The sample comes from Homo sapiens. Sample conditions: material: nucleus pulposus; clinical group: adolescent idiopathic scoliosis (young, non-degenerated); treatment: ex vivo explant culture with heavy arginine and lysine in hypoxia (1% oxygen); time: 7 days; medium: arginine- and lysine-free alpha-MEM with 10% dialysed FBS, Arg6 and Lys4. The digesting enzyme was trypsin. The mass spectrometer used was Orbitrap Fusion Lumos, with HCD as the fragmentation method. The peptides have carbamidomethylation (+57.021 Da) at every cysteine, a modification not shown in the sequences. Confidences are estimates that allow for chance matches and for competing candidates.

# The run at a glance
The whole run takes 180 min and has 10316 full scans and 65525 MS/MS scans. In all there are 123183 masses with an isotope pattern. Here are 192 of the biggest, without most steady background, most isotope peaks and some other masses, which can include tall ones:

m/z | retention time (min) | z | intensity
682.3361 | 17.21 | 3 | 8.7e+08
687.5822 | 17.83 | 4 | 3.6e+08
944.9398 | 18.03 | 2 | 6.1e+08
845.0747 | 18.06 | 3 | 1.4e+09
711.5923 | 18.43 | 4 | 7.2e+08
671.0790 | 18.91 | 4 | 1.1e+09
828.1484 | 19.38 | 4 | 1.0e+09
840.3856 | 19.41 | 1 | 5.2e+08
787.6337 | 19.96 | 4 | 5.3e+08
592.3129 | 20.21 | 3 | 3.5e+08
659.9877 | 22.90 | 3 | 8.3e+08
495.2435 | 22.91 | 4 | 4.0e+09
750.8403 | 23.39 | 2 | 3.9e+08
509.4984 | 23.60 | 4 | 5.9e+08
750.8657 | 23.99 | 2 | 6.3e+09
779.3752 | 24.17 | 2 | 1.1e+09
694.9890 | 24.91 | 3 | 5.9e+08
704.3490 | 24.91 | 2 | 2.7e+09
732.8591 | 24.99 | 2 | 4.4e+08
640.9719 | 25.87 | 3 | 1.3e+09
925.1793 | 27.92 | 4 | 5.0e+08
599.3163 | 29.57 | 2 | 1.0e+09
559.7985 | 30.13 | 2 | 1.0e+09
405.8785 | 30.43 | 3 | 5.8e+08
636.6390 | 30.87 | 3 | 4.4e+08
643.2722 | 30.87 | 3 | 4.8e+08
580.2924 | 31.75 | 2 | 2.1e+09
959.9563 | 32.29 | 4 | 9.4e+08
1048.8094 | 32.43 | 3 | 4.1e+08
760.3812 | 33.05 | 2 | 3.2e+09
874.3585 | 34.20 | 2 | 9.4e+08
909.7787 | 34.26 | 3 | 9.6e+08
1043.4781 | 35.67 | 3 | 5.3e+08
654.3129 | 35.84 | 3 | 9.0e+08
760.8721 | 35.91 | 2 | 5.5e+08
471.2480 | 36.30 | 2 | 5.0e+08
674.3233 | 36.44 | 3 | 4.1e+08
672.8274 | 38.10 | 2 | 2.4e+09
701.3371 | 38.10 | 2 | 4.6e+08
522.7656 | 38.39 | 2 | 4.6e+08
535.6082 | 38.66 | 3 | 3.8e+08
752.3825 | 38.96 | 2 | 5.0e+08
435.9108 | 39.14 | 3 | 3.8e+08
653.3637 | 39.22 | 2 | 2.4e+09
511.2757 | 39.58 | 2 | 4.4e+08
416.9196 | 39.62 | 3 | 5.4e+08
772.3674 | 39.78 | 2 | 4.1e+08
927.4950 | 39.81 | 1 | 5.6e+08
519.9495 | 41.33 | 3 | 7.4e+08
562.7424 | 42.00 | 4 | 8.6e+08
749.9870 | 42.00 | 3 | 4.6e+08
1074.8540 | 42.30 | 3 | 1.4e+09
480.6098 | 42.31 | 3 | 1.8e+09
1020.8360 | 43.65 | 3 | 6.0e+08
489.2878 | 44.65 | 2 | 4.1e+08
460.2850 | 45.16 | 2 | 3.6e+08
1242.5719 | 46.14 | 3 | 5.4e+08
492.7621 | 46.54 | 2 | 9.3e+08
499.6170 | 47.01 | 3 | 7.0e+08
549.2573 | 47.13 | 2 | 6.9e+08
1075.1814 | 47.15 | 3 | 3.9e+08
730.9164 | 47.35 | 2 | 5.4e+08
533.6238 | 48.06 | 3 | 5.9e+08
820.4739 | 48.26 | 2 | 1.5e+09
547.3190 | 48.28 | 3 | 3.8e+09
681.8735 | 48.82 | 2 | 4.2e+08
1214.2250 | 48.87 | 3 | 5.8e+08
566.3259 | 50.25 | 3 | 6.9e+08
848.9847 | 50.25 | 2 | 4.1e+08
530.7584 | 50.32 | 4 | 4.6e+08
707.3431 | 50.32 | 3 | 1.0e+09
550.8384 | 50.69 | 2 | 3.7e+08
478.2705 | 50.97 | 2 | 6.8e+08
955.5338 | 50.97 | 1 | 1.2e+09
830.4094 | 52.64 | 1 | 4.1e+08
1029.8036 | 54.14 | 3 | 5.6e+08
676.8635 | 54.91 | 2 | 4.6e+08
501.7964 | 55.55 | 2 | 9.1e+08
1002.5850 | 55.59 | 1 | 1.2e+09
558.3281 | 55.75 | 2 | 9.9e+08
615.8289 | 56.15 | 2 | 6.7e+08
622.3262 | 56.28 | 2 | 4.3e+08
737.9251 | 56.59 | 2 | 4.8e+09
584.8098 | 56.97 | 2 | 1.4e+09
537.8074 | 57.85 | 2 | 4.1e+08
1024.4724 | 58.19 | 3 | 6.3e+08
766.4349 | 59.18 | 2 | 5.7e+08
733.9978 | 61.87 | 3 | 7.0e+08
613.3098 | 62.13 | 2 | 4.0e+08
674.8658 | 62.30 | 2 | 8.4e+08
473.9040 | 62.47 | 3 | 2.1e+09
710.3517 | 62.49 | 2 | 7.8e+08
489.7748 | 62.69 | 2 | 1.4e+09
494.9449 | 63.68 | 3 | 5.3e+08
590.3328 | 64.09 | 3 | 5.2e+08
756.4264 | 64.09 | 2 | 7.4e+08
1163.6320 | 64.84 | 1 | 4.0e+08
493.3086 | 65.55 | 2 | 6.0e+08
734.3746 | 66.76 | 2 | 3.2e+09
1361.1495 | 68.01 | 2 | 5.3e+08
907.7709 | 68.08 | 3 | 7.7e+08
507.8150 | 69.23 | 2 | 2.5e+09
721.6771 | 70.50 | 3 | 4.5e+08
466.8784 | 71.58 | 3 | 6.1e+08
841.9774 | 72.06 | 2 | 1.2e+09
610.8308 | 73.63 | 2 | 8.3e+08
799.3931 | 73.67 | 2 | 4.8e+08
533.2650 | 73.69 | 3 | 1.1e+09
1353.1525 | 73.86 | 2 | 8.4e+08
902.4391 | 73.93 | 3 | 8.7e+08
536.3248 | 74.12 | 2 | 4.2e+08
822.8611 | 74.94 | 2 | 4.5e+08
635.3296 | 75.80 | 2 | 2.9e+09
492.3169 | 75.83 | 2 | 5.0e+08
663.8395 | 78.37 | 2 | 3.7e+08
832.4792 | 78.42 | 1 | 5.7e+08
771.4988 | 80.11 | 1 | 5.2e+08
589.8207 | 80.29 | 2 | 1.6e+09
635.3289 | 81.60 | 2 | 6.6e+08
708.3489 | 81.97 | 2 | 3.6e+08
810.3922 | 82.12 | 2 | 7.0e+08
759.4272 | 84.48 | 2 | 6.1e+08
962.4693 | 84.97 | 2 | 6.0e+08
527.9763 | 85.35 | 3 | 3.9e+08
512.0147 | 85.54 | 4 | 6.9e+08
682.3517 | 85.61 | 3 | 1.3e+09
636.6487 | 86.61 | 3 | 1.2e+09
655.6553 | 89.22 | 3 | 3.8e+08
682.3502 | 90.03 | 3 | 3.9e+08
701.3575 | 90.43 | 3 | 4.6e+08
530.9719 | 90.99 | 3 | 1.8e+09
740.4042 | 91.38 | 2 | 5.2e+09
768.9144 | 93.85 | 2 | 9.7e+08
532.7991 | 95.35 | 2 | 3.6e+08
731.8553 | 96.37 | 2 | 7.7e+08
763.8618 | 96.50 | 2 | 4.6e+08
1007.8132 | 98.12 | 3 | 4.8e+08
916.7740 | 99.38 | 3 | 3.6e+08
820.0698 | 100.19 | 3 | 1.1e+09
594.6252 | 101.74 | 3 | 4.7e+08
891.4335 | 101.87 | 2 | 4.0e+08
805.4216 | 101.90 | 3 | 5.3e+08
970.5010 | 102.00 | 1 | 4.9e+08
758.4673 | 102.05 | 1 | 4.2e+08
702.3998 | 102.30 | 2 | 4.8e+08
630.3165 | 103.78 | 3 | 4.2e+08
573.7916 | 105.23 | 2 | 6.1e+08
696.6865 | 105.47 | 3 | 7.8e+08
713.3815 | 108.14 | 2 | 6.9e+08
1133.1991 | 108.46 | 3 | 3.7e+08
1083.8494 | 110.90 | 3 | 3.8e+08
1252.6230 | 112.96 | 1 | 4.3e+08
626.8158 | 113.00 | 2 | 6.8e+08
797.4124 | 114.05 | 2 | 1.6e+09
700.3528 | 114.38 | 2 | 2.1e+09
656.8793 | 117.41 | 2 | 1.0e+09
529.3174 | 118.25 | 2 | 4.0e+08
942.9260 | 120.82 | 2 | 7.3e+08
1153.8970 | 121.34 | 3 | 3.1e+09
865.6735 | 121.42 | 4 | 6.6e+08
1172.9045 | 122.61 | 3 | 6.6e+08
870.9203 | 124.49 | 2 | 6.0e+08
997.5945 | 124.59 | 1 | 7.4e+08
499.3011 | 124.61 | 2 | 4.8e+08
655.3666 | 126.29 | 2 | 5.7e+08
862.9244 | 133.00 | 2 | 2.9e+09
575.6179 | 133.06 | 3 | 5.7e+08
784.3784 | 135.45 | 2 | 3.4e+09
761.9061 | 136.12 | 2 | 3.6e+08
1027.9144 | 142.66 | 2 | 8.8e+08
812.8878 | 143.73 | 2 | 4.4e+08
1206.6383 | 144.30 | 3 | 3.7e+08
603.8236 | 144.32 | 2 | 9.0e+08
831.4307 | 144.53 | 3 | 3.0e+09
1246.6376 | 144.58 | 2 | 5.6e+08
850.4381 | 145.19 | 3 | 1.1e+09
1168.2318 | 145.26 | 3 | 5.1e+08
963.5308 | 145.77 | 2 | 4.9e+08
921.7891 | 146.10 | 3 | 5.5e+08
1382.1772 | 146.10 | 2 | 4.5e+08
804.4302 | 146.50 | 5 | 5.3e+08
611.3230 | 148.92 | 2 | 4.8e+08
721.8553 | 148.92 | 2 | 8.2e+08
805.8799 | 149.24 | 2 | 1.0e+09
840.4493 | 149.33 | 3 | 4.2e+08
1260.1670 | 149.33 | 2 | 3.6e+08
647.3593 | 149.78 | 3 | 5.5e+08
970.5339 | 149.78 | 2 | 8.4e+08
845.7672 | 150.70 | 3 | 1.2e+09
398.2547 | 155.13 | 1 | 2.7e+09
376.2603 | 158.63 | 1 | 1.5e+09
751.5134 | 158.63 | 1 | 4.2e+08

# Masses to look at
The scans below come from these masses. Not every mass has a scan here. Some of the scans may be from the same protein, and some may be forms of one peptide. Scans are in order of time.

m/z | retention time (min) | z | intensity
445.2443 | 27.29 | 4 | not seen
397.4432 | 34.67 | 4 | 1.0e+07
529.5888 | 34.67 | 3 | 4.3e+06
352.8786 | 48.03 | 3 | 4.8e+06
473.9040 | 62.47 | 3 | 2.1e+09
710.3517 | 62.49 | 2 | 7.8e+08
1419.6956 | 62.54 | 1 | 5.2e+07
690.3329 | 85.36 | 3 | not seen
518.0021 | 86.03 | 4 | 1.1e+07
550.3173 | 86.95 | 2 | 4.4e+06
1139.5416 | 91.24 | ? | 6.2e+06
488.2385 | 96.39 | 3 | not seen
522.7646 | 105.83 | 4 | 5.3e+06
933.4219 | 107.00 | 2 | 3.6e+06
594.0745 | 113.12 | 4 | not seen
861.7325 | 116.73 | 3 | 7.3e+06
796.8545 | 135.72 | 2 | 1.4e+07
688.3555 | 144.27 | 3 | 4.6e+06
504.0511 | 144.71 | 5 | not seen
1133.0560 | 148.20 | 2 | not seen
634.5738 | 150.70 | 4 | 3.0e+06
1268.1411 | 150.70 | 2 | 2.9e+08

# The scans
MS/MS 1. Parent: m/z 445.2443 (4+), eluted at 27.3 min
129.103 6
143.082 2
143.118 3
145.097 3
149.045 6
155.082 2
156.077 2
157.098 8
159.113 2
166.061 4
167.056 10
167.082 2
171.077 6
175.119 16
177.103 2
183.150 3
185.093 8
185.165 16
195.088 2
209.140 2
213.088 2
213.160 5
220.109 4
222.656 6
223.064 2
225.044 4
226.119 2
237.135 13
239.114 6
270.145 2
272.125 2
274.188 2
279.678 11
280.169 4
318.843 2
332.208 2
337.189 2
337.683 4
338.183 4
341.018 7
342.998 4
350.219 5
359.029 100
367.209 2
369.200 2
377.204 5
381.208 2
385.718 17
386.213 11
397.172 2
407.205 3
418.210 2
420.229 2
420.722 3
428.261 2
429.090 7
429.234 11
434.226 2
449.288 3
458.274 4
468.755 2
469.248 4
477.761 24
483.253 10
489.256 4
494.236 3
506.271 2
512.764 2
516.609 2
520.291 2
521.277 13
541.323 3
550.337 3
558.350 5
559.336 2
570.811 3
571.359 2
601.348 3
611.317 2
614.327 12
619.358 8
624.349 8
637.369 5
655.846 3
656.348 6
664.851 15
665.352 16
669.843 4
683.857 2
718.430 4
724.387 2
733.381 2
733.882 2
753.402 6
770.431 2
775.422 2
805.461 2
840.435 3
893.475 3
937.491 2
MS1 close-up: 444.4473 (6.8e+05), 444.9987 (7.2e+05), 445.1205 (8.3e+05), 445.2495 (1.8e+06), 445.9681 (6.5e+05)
Peak labels:
y1 +R 175.119
y3^2 +LR 222.656
y4 +N 558.350
y4^2 279.678
y5^2 +D 337.189
y6 +P 770.431
y6^2 385.718
y7^2 +S 429.234
y8^2 +P 477.761
y8^3 318.843
y9^2 +S 521.277
y10^2 +V 570.811
y11^2 +S 614.327
y12^2 +T 664.851
y13^2 +H 733.381
y13^3 489.256
b2 +VL 213.160
b4 +VH 449.288
b5 +T 550.337
b6 +S 637.369
y4-NH3 541.323
y5-NH3 656.348
y6-NH3 753.402
y6-NH3^2 377.204
y7-NH3 840.435
y7-H2O^2 420.229
y7-NH3^2 420.722
y8-NH3 937.491
y8-H2O^2 468.755
y8-NH3^2 469.248
y9-NH3^2 512.764
y12-H2O^2 655.846
b6-H2O 619.358
b7-H2O 718.430
b8-H2O 805.461
a2 185.165
internal-SP-CO 157.098
internal-SP-H2O 167.082
internal-SP 185.093
internal-VH-CO 209.140
internal-PD 213.088
internal-VH 237.135
internal-HT 239.114
internal-SPS 272.125
internal-VHT 338.183
internal-LVH 350.219
internal-PSPD 397.172
y12^2 iso1 665.352
y13^2 iso1 733.882
Proposed peptide: VLVHTSVSPSPDNLRR selected as M+1 - 90%

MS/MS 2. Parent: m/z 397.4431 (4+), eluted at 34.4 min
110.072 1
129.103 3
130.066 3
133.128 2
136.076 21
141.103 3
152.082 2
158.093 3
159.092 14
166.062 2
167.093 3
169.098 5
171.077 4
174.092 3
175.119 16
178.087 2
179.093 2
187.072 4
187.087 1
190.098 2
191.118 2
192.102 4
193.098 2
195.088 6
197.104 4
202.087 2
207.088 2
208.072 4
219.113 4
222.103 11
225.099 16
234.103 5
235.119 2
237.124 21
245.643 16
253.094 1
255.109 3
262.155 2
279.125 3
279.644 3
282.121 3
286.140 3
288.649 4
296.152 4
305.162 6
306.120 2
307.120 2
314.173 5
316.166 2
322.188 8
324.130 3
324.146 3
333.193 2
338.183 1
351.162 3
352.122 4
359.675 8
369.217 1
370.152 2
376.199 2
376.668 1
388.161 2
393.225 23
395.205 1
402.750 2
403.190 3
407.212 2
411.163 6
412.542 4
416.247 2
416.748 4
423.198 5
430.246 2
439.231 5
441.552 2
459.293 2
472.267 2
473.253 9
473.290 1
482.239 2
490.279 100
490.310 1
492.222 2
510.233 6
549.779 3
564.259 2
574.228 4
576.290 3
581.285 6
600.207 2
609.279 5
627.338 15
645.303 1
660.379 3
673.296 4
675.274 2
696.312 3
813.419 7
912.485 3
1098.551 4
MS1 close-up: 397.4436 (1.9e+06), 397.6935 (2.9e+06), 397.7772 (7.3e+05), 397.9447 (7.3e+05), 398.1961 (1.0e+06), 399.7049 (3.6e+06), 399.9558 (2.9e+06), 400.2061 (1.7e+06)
Peak labels:
y1 +R 175.119
y2 +F 322.188
y3 +A 393.225
y4 +P 490.279
y4^2 245.643
y5 +H 627.338
y5^2 314.173
y6 +W 813.419
y6^2 407.212
y7 +V 912.485
y9 +GE 1098.551
y9^2 549.779
y10^3 +H 412.542
y11^3 +S 441.552
b6 675.274
y1-NH3 158.093
y2-NH3 305.162
y3-NH3 376.199
y4-H2O 472.267
y4-NH3 473.253
a2 237.124
internal-PA-CO 141.103
internal-HG-CO 167.093
internal-PA 169.098
internal-GE 187.072
internal-AF-CO 191.118
internal-HG 195.088
internal-SH-CO 197.104
internal-SH-H2O 207.088
internal-AF 219.113
internal-SH 225.099
internal-HP 235.119
internal-SHG 282.121
internal-GEV 286.140
internal-WH-CO 296.152
internal-HGE-H2O 306.120
internal-PAF 316.166
internal-HGE 324.130
internal-WH 324.146
internal-YSH-H2O 370.152
internal-YSH 388.161
internal-SHGE 411.163
internal-HGEV 423.198
H immonium 110.072
Y immonium 136.076
W immonium 159.092
Proposed peptide: TYSHGEVWHPAFR - 99%

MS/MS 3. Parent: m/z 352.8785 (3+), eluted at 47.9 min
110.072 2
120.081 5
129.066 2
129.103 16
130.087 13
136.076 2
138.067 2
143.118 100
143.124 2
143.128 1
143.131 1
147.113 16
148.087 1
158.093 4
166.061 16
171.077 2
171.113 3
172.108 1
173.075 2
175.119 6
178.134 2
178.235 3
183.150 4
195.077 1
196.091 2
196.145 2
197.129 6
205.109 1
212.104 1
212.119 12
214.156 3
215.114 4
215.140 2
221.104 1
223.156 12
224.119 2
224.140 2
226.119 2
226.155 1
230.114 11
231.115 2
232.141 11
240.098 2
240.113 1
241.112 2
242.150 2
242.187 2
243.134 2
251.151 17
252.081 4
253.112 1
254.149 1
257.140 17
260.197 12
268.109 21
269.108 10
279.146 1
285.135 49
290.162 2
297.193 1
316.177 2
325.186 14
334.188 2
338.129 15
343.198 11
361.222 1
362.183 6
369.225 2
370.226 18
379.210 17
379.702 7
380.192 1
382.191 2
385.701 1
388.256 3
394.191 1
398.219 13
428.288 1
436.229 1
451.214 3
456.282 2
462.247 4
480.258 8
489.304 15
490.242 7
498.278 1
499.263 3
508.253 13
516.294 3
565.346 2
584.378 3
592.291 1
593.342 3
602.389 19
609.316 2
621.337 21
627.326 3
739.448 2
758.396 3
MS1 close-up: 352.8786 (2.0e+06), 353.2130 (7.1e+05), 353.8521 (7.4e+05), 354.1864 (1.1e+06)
Peak labels:
y1 +K 147.113
y2 +I 260.197
y3 +Q 388.256
y4 +T 489.304
y5 +L 602.389
y6 +H 739.448
y6^2 370.226
b2 +GI 171.113
y1-H2O 129.103
y1-NH3 130.087
y2-H2O 242.187
y5-H2O 584.378
y6-H2O^2 361.222
a2 143.118
internal-LTQ-H2O 325.186
internal-LTQ 343.198
internal-IFH 398.219
internal-LTQI 456.282
internal-HLTQ 480.258
H immonium 110.072
F immonium 120.081
Proposed peptide: GIFHLTQIK - 99%

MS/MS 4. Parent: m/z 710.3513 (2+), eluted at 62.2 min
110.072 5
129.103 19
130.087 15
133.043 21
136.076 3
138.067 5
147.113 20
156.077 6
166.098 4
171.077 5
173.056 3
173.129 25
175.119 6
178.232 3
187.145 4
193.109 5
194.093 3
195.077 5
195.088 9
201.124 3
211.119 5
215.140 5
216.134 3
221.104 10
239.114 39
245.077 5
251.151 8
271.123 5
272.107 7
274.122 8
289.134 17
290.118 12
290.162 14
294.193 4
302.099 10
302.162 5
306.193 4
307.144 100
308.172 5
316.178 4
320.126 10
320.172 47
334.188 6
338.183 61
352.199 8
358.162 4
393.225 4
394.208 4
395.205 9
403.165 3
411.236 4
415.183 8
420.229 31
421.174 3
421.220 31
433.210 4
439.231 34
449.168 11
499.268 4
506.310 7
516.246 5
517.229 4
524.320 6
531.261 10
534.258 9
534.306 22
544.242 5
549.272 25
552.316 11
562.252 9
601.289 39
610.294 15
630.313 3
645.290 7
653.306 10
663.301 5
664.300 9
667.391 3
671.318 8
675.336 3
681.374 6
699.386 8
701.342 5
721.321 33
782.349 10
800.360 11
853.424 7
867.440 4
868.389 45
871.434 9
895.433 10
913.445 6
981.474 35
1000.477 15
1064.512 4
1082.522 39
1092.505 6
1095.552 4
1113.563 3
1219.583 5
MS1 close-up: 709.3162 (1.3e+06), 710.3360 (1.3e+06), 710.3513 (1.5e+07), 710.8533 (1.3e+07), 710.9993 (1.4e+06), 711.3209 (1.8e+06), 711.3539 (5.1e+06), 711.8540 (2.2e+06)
Peak labels:
y1 +K 147.113
y2 +C 307.144
y3 +L 420.229
y4 +E 549.272
y5 +D 664.300
y6 +G 721.321
y7 +F 868.389
y8 +L 981.474
y9 +T 1082.522
y10 +H 1219.583
y10^2 610.294
b2 +SL 201.124
b3 +H 338.183
b4 +T 439.231
b5 +L 552.316
b6 +F 699.386
b8 +GD 871.434
b9 +E 1000.477
b10 +L 1113.563
y1-H2O 129.103
y1-NH3 130.087
y2-H2O 289.134
y2-NH3 290.118
y4-H2O 531.261
y9-H2O 1064.512
y10-H2O^2 601.289
b3-H2O 320.172
b4-H2O 421.220
b5-H2O 534.306
b6-H2O 681.374
b8-H2O 853.424
b10-H2O 1095.552
a2 173.129
a4 411.236
a5 524.320
parent-H2O^2 701.342
internal-GD 173.056
internal-TL-CO 187.145
internal-HT-CO 211.119
internal-TL 215.140
internal-HT-H2O 221.104
internal-HT 239.114
internal-DE 245.077
internal-LH 251.151
internal-LC 274.122
internal-GDE 302.099
internal-FGD 320.126
internal-LHT-H2O 334.188
internal-LHT 352.199
internal-DEL 358.162
internal-ELC 403.165
internal-GDEL 415.183
internal-LFGD 433.210
internal-FGDE 449.168
internal-HTLF 499.268
H immonium 110.072
C(cam) immonium 133.043
Proposed peptide: SLHTLFGDELCK - 99%

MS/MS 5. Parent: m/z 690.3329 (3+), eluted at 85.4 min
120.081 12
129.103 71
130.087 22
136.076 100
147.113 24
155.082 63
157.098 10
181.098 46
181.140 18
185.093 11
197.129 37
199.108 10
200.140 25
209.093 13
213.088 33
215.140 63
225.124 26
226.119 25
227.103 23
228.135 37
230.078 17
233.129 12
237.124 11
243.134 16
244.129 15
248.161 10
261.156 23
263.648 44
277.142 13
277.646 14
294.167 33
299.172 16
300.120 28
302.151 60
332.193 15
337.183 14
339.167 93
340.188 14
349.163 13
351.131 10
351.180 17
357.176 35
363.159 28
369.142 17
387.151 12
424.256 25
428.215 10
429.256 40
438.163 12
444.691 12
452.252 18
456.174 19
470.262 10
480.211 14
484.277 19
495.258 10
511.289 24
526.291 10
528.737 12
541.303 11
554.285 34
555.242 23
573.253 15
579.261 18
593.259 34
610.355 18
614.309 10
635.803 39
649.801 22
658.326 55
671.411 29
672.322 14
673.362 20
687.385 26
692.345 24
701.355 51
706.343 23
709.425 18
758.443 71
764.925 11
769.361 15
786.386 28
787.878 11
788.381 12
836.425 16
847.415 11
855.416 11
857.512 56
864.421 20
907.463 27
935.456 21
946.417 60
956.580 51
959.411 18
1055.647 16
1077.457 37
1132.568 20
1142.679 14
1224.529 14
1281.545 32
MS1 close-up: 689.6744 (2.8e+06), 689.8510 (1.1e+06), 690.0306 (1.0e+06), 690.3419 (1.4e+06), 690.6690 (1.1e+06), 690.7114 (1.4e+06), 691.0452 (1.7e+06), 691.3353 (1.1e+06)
Peak labels: no assignments
Proposed peptide: unidentified

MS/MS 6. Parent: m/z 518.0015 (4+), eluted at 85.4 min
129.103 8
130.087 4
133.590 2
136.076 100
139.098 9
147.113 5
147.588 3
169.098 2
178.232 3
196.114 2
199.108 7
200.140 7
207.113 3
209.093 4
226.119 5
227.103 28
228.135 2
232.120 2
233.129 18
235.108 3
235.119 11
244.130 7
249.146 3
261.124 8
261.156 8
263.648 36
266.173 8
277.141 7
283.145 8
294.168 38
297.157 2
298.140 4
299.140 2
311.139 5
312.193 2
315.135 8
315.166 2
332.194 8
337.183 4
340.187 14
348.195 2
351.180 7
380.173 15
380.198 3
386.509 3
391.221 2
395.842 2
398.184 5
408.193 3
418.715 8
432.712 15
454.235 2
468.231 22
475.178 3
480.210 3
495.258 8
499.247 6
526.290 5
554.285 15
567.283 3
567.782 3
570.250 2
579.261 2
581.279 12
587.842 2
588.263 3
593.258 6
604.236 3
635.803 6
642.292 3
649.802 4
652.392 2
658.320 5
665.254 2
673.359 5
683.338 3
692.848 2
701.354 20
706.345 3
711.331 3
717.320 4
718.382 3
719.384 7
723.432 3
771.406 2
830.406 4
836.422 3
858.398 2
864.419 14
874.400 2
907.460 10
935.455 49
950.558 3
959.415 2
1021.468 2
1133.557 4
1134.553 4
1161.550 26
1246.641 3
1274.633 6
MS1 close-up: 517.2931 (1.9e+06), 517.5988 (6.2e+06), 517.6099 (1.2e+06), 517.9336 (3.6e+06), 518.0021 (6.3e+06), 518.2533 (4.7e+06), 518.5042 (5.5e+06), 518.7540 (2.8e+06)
Peak labels:
y1 +K 147.113
y2 +N 261.156
y3 +A 332.194
y4 +Y 495.258
y5 +Y 658.320
y6 +L 771.406
y9 +PE[Cation:Al]L 1134.553
b2 +RH 294.168
b2^2 147.588
b3 +P 391.221
b3^2 196.114
b4 +Y 554.285
b5 +F 701.354
b5^2 351.180
b6 +Y 864.419
b6^2 432.712
b7 +A 935.455
b7^2 468.231
b9^2 +PE[Cation:Al] 593.258
b9^3 395.842
b10^2 +L 649.802
b11^2 +L 706.345
y1-H2O 129.103
y1-NH3 130.087
y2-NH3 244.130
y3-NH3 315.166
b2-NH3 277.141
b5-H2O 683.338
a2 266.173
a4 526.290
a5 673.359
a6 836.422
a7 907.460
internal-AP 169.098
internal-YA-CO 207.113
internal-PY-CO 233.129
internal-YA 235.108
internal-HP 235.119
internal-PY 261.124
internal-YF-CO 283.145
internal-YF 311.139
internal-HPY 398.184
internal-PYF 408.193
internal-PYFYA 642.292
Y immonium 136.076
Proposed peptide: RHPYFYAPELLYYANK with an aluminium ion in place of three protons (+23.958 Da) (unlocalised) - 90%

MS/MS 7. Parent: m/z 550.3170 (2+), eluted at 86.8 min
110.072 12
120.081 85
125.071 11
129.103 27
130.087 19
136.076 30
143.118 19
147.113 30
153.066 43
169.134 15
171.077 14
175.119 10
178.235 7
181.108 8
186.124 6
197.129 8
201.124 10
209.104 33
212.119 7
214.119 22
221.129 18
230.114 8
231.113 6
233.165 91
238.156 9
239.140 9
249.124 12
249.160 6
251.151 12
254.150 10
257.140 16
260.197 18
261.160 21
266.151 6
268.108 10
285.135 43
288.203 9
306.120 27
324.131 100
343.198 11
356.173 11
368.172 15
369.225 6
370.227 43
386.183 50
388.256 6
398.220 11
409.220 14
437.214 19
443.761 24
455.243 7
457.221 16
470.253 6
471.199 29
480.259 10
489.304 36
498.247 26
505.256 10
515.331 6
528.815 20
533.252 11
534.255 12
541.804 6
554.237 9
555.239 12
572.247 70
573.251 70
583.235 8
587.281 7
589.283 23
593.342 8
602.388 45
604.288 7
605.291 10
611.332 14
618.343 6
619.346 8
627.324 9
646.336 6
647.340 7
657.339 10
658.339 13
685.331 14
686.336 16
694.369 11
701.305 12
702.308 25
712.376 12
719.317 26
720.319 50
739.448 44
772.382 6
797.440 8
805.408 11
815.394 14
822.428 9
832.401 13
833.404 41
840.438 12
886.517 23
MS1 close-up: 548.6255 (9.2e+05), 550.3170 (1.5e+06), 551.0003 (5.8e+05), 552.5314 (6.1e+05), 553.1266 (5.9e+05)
Relative to scan 3, this peptide measures about 43.01 Da heavier. Recurring here: that scan's y1, y2, y3, y4, y5, y6 and y6^2. Shifted by that mass: scan 3's b2 to 214.119.
Peak labels:
y1 +K 147.113
y2 +I 260.197
y3 +Q 388.256
y4 +T 489.304
y5 +L 602.388
y6 +H 739.448
y6^2 370.227
y7 +F 886.517
y7^2 443.761
b2 +[Carbamyl]-GI 214.119
b4 +FH 498.247
b5 +L 611.332
b6 +T 712.376
b7 +Q 840.438
y1-H2O 129.103
y1-NH3 130.087
b6-H2O 694.369
b7-H2O 822.428
a2 186.124
a4 470.253
parent-NH3^2 541.804
internal-LTQ 343.198
internal-IFH 398.220
internal-HLTQ 480.259
H immonium 110.072
F immonium 120.081
Proposed peptide: [Carbamyl]-GIFHLTQIK - 75% / anything else - 25%

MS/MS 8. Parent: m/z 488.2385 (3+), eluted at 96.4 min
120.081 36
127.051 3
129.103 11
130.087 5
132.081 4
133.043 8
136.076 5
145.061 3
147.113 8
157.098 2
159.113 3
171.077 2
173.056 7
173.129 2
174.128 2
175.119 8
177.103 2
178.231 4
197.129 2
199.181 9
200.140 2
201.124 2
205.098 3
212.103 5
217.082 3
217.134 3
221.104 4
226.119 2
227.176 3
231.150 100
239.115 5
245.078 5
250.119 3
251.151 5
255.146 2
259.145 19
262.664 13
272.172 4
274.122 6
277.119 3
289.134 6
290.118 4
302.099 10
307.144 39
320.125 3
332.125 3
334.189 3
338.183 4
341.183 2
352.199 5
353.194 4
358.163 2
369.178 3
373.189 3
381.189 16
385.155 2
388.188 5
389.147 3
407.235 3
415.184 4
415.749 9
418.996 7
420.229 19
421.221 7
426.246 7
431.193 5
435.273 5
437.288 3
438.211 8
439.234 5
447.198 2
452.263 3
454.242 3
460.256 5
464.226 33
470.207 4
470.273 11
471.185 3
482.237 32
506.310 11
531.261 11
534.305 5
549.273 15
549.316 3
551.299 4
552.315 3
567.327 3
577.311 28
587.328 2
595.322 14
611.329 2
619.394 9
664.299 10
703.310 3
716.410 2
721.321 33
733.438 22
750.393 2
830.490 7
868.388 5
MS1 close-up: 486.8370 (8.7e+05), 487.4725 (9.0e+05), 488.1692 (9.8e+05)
Peak labels: no assignments
Proposed peptide: none found

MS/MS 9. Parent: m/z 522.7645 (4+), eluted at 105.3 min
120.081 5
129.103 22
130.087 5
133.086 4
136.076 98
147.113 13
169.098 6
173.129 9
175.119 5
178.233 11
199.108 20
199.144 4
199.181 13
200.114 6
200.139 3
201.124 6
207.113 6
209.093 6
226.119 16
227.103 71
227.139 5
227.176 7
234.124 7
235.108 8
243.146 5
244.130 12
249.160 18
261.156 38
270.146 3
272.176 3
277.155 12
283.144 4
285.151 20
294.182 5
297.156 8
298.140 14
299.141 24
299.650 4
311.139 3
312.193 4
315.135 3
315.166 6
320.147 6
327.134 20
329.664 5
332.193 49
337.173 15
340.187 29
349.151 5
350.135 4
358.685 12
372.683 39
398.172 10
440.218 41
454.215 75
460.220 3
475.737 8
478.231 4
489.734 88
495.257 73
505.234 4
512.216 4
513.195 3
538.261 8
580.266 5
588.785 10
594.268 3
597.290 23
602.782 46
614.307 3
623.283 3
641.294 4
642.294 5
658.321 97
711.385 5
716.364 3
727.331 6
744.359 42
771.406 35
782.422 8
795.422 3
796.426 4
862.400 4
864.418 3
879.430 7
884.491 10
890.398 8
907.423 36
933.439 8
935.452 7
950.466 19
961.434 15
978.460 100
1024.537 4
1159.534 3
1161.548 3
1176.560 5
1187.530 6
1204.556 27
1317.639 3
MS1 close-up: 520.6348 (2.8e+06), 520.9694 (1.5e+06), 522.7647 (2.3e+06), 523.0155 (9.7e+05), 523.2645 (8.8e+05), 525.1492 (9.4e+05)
Relative to scan 6, this peptide measures about 19.05 Da heavier. Shared peaks include scan 6's y1, y2, y3, y4, y5 and y6. Moved by the same mass, divided by the ion's charge: scan 6's b9^2 to 602.782.
Peak labels:
y1 +K 147.113
y2 +N 261.156
y3 +A 332.193
y4 +Y 495.257
y5 +Y 658.321
y5^2 329.664
y6 +L 771.406
y7 +L 884.491
b1 +[Carbamyl]-R 200.114
b2 +H 337.173
b4 +PY 597.290
b5 +F 744.359
b5^2 372.683
b6 +Y 907.423
b6^2 454.215
b7 +A 978.460
b7^2 489.734
b8^2 +P 538.261
b9 +E 1204.556
b9^2 602.782
b10 +L 1317.639
y1-H2O 129.103
y1-NH3 130.087
y2-H2O 243.146
y2-NH3 244.130
y3-NH3 315.166
y4-NH3 478.231
y5-NH3 641.294
b2-NH3 320.147
b4-NH3 580.266
b5-NH3 727.331
b6-NH3 890.398
b7-NH3 961.434
b9-NH3 1187.530
b9-NH3^2 594.268
a5 716.364
a6 879.430
a7 950.466
a9 1176.560
internal-AP 169.098
internal-PE-CO 199.108
internal-LL-CO 199.181
internal-YA-CO 207.113
internal-PE-H2O 209.093
internal-PE 227.103
internal-LL 227.176
internal-YA 235.108
internal-LY-CO 249.160
internal-LY 277.155
internal-YF-CO 283.144
internal-APE 298.140
internal-YY-CO 299.141
internal-YF 311.139
internal-YY 327.134
internal-PEL 340.187
internal-YAN 349.151
internal-YYA 398.172
internal-LYY 440.218
internal-YYAN 512.216
internal-PYFYA 642.294
F immonium 120.081
Y immonium 136.076
Proposed peptide: [Carbamyl]-RHPYFYAPELLYYANK - 90%

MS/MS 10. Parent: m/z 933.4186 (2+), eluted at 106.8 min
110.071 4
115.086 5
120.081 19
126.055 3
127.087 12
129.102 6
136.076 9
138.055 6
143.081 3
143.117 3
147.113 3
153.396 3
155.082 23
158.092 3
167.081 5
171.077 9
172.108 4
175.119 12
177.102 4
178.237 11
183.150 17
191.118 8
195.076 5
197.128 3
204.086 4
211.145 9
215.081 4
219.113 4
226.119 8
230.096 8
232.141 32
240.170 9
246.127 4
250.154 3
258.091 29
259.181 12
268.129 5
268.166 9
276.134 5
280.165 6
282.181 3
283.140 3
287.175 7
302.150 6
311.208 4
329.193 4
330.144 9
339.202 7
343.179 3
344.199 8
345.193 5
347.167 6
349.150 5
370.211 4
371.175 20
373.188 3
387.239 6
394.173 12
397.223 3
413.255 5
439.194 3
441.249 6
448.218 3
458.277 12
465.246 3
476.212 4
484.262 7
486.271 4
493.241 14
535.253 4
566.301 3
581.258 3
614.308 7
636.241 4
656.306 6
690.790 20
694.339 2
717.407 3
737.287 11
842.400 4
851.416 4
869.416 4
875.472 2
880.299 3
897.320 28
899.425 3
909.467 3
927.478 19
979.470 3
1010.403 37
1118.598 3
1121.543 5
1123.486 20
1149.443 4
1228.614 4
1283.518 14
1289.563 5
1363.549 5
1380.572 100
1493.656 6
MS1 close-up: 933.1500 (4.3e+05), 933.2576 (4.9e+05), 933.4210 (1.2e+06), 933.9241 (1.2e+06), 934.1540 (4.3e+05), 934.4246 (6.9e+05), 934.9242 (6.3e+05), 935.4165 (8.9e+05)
Peak labels:
y1 +R 175.119
y2 +G 232.141
y3 +D 347.167
y4 +E 476.212
y5 +C 636.241
y6 +T 737.287
y7 +C 897.320
y8 +L 1010.403
y9 +I 1123.486
y10 +C 1283.518
y11 +P 1380.572
y11^2 690.790
y12 +L 1493.656
b2 +AF 219.113
b3 +G 276.134
b4 +P 373.188
b5 +L 486.271
y1-NH3 158.092
y3-NH3 330.144
y7-NH3 880.299
y11-NH3 1363.549
a2 191.118
a4 345.193
a5 458.277
internal-GP-CO 127.087
internal-GP 155.082
internal-PL-CO 183.150
internal-PL 211.145
internal-PC-CO 230.096
internal-PC 258.091
internal-GPL 268.166
internal-FGP 302.150
internal-LPC 371.175
internal-LPCI 484.262
F immonium 120.081
Proposed peptide: AFGPLPCILCTCEDGR - 99%

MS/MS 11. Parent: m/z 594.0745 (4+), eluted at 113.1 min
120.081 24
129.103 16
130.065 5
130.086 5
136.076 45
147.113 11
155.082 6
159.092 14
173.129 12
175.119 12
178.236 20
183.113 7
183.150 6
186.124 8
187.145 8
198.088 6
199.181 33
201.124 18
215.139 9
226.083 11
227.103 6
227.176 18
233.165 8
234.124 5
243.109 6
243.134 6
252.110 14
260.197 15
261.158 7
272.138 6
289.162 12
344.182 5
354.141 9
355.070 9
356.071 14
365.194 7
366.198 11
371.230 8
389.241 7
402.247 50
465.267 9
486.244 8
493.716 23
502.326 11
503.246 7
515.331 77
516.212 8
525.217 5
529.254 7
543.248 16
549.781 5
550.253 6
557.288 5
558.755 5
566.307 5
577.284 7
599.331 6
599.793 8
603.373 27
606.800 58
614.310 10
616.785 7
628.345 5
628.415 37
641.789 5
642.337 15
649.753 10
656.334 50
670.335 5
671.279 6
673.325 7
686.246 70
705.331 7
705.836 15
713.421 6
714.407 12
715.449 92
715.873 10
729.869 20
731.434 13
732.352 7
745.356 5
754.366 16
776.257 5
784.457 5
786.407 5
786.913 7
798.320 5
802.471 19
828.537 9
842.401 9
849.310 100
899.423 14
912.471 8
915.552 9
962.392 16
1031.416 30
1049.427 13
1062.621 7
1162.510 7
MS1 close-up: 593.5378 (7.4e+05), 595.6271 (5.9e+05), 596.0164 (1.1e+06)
Peak labels:
y1 +K 147.113
y2 +L 260.197
y3 +E 389.241
y4 +L 502.326
y5 +T 603.373
y6 +Q 731.434
y7 +A 802.471
y8 +L 915.552
y9 +F 1062.621
b2 +LL 227.176
b9 912.471
b10^2 +W 549.781
b11^2 +N 606.800
b12^2 +V 656.334
b13^2 +F 729.869
b14^2 +L 786.407
y1-H2O 129.103
y1-NH3 130.086
y3-H2O 371.230
y6-H2O 713.421
y6-NH3 714.407
y7-H2O 784.457
a2 199.181
internal-TLE 344.182
F immonium 120.081
W immonium 159.092
b14^2 iso1 786.913
Proposed peptide: LLAGPHEGHWNVFLAQTLELK - 99%

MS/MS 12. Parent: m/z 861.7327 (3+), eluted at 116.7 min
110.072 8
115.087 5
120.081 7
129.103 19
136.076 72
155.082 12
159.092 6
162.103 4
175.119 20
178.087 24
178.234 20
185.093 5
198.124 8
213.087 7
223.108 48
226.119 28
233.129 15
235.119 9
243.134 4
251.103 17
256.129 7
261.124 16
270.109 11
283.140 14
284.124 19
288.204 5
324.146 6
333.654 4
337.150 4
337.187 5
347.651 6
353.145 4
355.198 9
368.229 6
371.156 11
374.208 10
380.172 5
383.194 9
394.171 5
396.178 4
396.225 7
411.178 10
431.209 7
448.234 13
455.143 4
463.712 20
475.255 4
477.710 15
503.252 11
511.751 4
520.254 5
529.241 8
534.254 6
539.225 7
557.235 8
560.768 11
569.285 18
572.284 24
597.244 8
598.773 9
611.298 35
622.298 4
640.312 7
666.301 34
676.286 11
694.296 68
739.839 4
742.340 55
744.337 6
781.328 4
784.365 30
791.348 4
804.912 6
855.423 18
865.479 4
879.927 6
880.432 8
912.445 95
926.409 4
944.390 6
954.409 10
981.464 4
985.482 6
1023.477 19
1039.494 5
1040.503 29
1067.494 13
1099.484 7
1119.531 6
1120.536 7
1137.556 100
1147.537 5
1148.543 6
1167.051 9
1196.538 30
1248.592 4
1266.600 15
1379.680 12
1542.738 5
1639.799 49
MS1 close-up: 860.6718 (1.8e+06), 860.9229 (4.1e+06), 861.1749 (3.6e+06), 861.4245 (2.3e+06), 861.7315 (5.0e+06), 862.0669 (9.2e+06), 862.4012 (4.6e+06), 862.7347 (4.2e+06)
Peak labels:
y1 +R 175.119
y2 +L 288.204
y3 +C 448.234
y4 +Y 611.298
y5 +M 742.340
y6 +L 855.423
y7 +G 912.445
y8 +Q 1040.503
y9 +P 1137.556
y9^2 569.285
y10 +E 1266.600
y11 +L 1379.680
y12 +Y 1542.738
y13 +P 1639.799
y19^2 1167.051
b2 +YS 251.103
b8 944.390
y3-NH3 431.209
y8-NH3 1023.477
y9-NH3 1120.536
y9-NH3^2 560.768
y10-H2O 1248.592
y14-H2O^2 879.927
a2 223.108
internal-PG 155.082
internal-SP 185.093
internal-PQ-CO 198.124
internal-PQ 226.119
internal-PY-CO 233.129
internal-HP 235.119
internal-LE 243.134
internal-PY 261.124
internal-PQG 283.140
internal-PGE 284.124
internal-WH 324.146
internal-SPGE 371.156
internal-PYL 374.208
internal-PQGL 396.225
internal-SWH 411.178
internal-MYC 455.143
internal-PYLE 503.252
internal-PGESW 557.235
internal-PGESWH 694.296
H immonium 110.072
Y immonium 136.076
W immonium 159.092
y14-H2O^2 iso1 880.432
Proposed peptide: YSPGESWHPYLEPQGLMYCLR - 99%

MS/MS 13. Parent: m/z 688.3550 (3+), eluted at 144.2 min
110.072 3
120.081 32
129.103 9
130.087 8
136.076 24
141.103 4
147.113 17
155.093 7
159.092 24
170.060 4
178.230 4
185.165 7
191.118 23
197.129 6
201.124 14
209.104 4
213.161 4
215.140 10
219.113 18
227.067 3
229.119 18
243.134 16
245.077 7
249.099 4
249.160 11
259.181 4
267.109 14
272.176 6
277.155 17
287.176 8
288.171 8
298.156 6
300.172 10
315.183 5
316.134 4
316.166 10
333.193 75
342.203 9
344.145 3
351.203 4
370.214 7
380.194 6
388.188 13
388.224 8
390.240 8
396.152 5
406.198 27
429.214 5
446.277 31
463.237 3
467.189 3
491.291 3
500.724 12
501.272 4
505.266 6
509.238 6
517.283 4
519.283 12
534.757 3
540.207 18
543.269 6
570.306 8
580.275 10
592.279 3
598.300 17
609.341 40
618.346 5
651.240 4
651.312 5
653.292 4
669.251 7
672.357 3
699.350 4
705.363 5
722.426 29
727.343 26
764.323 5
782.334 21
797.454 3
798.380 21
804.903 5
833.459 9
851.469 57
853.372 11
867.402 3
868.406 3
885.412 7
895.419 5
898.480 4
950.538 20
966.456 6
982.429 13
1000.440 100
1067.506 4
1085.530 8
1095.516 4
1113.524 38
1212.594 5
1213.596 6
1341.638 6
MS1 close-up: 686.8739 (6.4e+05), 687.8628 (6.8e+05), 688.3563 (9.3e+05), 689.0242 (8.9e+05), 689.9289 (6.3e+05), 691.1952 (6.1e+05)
Peak labels:
y1 +K 147.113
y2 +W 333.193
y3 +L 446.277
y4 +Y 609.341
y5 +I 722.426
y6 +E 851.469
y7 +V 950.538
b2 +FA 219.113
b5 +LEH 598.300
b6 +E 727.343
b7 +A 798.380
b8 +S 885.412
b9 +D 1000.440
b9^2 500.724
b10 +L 1113.524
b11 +V 1212.594
b12 +E 1341.638
y1-H2O 129.103
y1-NH3 130.087
y2-H2O 315.183
y2-NH3 316.166
y6-H2O 833.459
b8-H2O 867.402
b9-H2O 982.429
b10-H2O 1095.516
a2 191.118
a5 570.306
a6 699.350
a10 1085.530
internal-LV-CO 185.165
internal-DL-CO 201.124
internal-LV 213.161
internal-LE-CO 215.140
internal-DL 229.119
internal-LE 243.134
internal-EH-H2O 249.099
internal-IY-CO 249.160
internal-EH 267.109
internal-LW-CO 272.176
internal-IY 277.155
internal-LW 300.172
internal-LVE 342.203
internal-LEH 380.194
internal-EIY-H2O 388.188
internal-IYL 390.240
internal-EHE 396.152
internal-EIY 406.198
internal-YLW 463.237
internal-EHEA 467.189
internal-VEIY 505.266
internal-LEHE 509.238
internal-EIYL 519.283
H immonium 110.072
F immonium 120.081
Y immonium 136.076
W immonium 159.092
b8-H2O iso1 868.406
b11 iso1 1213.596
Proposed peptide: FALEHEASDLVEIYLWK - 99%

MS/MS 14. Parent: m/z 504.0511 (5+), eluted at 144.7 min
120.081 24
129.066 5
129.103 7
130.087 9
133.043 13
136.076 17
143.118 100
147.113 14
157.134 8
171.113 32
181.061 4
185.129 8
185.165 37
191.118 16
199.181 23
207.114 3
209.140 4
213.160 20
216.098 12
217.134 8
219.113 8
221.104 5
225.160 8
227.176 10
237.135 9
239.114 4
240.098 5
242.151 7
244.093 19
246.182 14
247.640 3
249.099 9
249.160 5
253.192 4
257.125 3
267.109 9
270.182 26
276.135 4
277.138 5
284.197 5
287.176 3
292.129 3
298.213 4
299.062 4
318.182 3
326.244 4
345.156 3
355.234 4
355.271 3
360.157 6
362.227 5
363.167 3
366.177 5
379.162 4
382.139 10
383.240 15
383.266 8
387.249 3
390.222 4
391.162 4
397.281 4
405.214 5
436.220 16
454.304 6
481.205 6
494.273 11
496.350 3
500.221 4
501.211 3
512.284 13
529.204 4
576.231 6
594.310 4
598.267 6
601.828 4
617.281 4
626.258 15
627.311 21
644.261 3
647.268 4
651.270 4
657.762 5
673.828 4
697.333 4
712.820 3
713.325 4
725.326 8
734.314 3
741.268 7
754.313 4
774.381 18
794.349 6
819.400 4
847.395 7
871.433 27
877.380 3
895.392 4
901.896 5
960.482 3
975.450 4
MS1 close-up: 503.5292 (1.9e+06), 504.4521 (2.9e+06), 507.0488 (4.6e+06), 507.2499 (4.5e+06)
Peak labels: no assignments
Proposed peptide: no peptide assigned

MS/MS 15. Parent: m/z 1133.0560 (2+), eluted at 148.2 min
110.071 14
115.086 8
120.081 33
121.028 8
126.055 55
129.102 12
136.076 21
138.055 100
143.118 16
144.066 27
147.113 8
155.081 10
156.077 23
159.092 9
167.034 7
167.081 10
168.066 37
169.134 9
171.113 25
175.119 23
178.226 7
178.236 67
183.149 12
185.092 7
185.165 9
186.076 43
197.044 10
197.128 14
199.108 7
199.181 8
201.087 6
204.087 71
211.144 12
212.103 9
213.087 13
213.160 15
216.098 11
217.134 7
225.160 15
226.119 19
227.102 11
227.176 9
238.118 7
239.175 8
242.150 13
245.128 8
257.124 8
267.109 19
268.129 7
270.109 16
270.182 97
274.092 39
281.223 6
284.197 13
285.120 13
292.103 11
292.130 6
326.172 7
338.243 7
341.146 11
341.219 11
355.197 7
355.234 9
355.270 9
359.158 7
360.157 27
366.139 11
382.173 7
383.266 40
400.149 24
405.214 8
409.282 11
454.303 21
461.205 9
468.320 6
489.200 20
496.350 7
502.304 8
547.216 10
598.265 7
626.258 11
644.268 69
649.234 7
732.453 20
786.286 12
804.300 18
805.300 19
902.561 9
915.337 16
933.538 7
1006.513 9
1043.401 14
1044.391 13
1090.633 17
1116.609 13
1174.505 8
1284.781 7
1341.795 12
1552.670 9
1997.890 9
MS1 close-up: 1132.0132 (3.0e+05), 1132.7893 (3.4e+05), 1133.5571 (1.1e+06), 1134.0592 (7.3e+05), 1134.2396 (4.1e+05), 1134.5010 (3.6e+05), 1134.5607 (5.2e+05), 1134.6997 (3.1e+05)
Peak labels:
y1 +H 156.077
y2 +E 285.120
y3 +D 400.149
y4 +F 547.216
y5 +P 644.268
y6 +C 804.300
b2 +GL 171.113
b3 +V 270.182
b4 +L 383.266
b5 +I 496.350
y2-H2O 267.109
y5-H2O 626.258
y6-H2O 786.286
y7-NH3 915.337
a2 143.118
a4 355.270
internal-PFD 360.157
internal-QYL 405.214
internal-PFDE 489.200
H immonium 110.071
F immonium 120.081
Y immonium 136.076
Proposed peptide: GLVLIAFSQYLQQCPFDEH - 99%

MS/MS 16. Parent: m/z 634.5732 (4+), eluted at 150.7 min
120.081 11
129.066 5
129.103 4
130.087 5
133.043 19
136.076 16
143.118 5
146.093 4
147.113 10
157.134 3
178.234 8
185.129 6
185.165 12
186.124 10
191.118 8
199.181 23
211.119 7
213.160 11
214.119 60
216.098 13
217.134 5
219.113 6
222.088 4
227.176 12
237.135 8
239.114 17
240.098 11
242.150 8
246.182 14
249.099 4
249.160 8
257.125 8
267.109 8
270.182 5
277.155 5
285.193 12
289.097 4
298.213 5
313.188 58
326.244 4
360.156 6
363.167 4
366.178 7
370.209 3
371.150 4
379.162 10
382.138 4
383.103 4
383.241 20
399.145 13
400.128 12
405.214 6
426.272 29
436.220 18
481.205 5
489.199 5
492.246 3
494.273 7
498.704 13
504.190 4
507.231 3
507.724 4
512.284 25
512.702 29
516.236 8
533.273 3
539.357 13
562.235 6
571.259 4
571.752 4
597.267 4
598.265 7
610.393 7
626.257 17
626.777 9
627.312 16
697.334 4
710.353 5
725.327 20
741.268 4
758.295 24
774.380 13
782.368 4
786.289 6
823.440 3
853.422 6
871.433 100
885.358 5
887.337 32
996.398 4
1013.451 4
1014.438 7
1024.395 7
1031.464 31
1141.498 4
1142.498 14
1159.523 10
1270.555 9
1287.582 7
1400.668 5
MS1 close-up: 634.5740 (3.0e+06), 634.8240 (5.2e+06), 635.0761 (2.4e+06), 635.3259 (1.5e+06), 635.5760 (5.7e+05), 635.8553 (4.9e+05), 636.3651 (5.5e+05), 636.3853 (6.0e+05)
Peak labels:
y1 +K 147.113
y2 +V 246.182
y3 +H 383.241
y4 +E 512.284
y5 +D 627.312
y6 +F 774.380
y7 +P 871.433
y7^2 436.220
y8 +C 1031.464
y8^2 516.236
y9 +Q 1159.523
y10 +Q 1287.582
y11 +L 1400.668
y12^2 +Y 782.368
b2 +[Carbamyl]-GL 214.119
b3 +V 313.188
b4 +L 426.272
b5 +I 539.357
b6 +A 610.393
y1-H2O 129.103
y1-NH3 130.087
y4-H2O 494.273
y7-H2O 853.422
y8-H2O 1013.451
y8-NH3 1014.438
y8-H2O^2 507.231
y8-NH3^2 507.724
y9-NH3 1142.498
y9-H2O^2 571.259
y9-NH3^2 571.752
y10-NH3 1270.555
a2 186.124
a3 285.193
internal-IA-CO 157.134
internal-IA 185.129
internal-LV-CO 185.165
internal-AF-CO 191.118
internal-LI-CO 199.181
internal-LV 213.160
internal-SQ 216.098
internal-AF 219.113
internal-LI 227.176
internal-HV 237.135
internal-EH-CO 239.114
internal-LQ 242.150
internal-EH-H2O 249.099
internal-YL-CO 249.160
internal-QQ 257.125
internal-EH 267.109
internal-YL 277.155
internal-QC 289.097
internal-LIA 298.213
internal-LVL 326.244
internal-PFD 360.156
internal-FSQ 363.167
internal-EHV 366.178
internal-LQQ 370.209
internal-SQY 379.162
internal-DEH 382.138
internal-QYL 405.214
internal-DEHV 481.205
internal-PFDE 489.199
internal-SQYL 492.246
internal-QYLQ 533.273
internal-PFDEH 626.257
internal-PFDEHV 725.327
F immonium 120.081
C(cam) immonium 133.043
Y immonium 136.076
Proposed peptide: [Carbamyl]-GLVLIAFSQYLQQCPFDEHVK - 90%

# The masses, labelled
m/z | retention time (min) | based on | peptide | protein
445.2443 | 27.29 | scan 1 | VLVHTSVSPSPDNLRR selected as M+1 | CHRDL2
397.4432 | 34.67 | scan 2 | TYSHGEVWHPAFR | CHRDL2
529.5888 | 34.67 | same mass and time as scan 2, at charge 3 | TYSHGEVWHPAFR | CHRDL2
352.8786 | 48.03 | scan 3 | GIFHLTQIK | CHRDL2
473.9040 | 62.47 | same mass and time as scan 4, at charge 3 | SLHTLFGDELCK | ALB of Bos taurus, a contaminant
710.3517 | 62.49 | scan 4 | SLHTLFGDELCK | ALB of Bos taurus, a contaminant
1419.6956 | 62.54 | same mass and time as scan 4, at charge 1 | SLHTLFGDELCK | ALB of Bos taurus, a contaminant
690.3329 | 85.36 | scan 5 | unlabelled | -
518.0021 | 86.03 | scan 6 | RHPYFYAPELLYYANK + an aluminium ion in place of three protons (+23.958 Da) (site open) | ALB of Bos taurus, a contaminant
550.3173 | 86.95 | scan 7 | [Carbamyl]-GIFHLTQIK (uncertain) | CHRDL2, if the peptide is right
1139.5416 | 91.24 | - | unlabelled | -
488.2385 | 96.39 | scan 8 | unlabelled | -
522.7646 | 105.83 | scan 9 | [Carbamyl]-RHPYFYAPELLYYANK | ALB of Bos taurus, a contaminant
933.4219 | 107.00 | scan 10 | AFGPLPCILCTCEDGR | CHRDL2
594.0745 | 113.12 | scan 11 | LLAGPHEGHWNVFLAQTLELK | CHRDL2
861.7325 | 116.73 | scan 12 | YSPGESWHPYLEPQGLMYCLR | CHRDL2
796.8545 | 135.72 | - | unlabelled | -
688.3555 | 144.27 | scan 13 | FALEHEASDLVEIYLWK | CHRDL2
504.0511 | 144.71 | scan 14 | unlabelled | -
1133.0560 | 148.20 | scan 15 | GLVLIAFSQYLQQCPFDEH | ALB of Bos taurus, a contaminant
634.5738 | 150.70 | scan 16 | [Carbamyl]-GLVLIAFSQYLQQCPFDEHVK | ALB of Bos taurus, a contaminant
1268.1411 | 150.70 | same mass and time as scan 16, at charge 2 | [Carbamyl]-GLVLIAFSQYLQQCPFDEHVK | ALB of Bos taurus, a contaminant

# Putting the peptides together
- Scans 1, 2, 3, 10, 11, 12 and 13: 7 peptides of Chordin-like protein 2 (CHRDL2, Q6WN34). These scans cover residues 40-60, 258-286, 338-370, 374-382 and 398-418 of its 429 residues. Scan 7 may belong here too.
- Scans 4, 6, 9, 15 and 16: 4 peptides of Albumin (ALB, P02769, Bos taurus), a common contaminant. These scans cover residues 45-65, 89-100 and 168-183 of its 607 residues.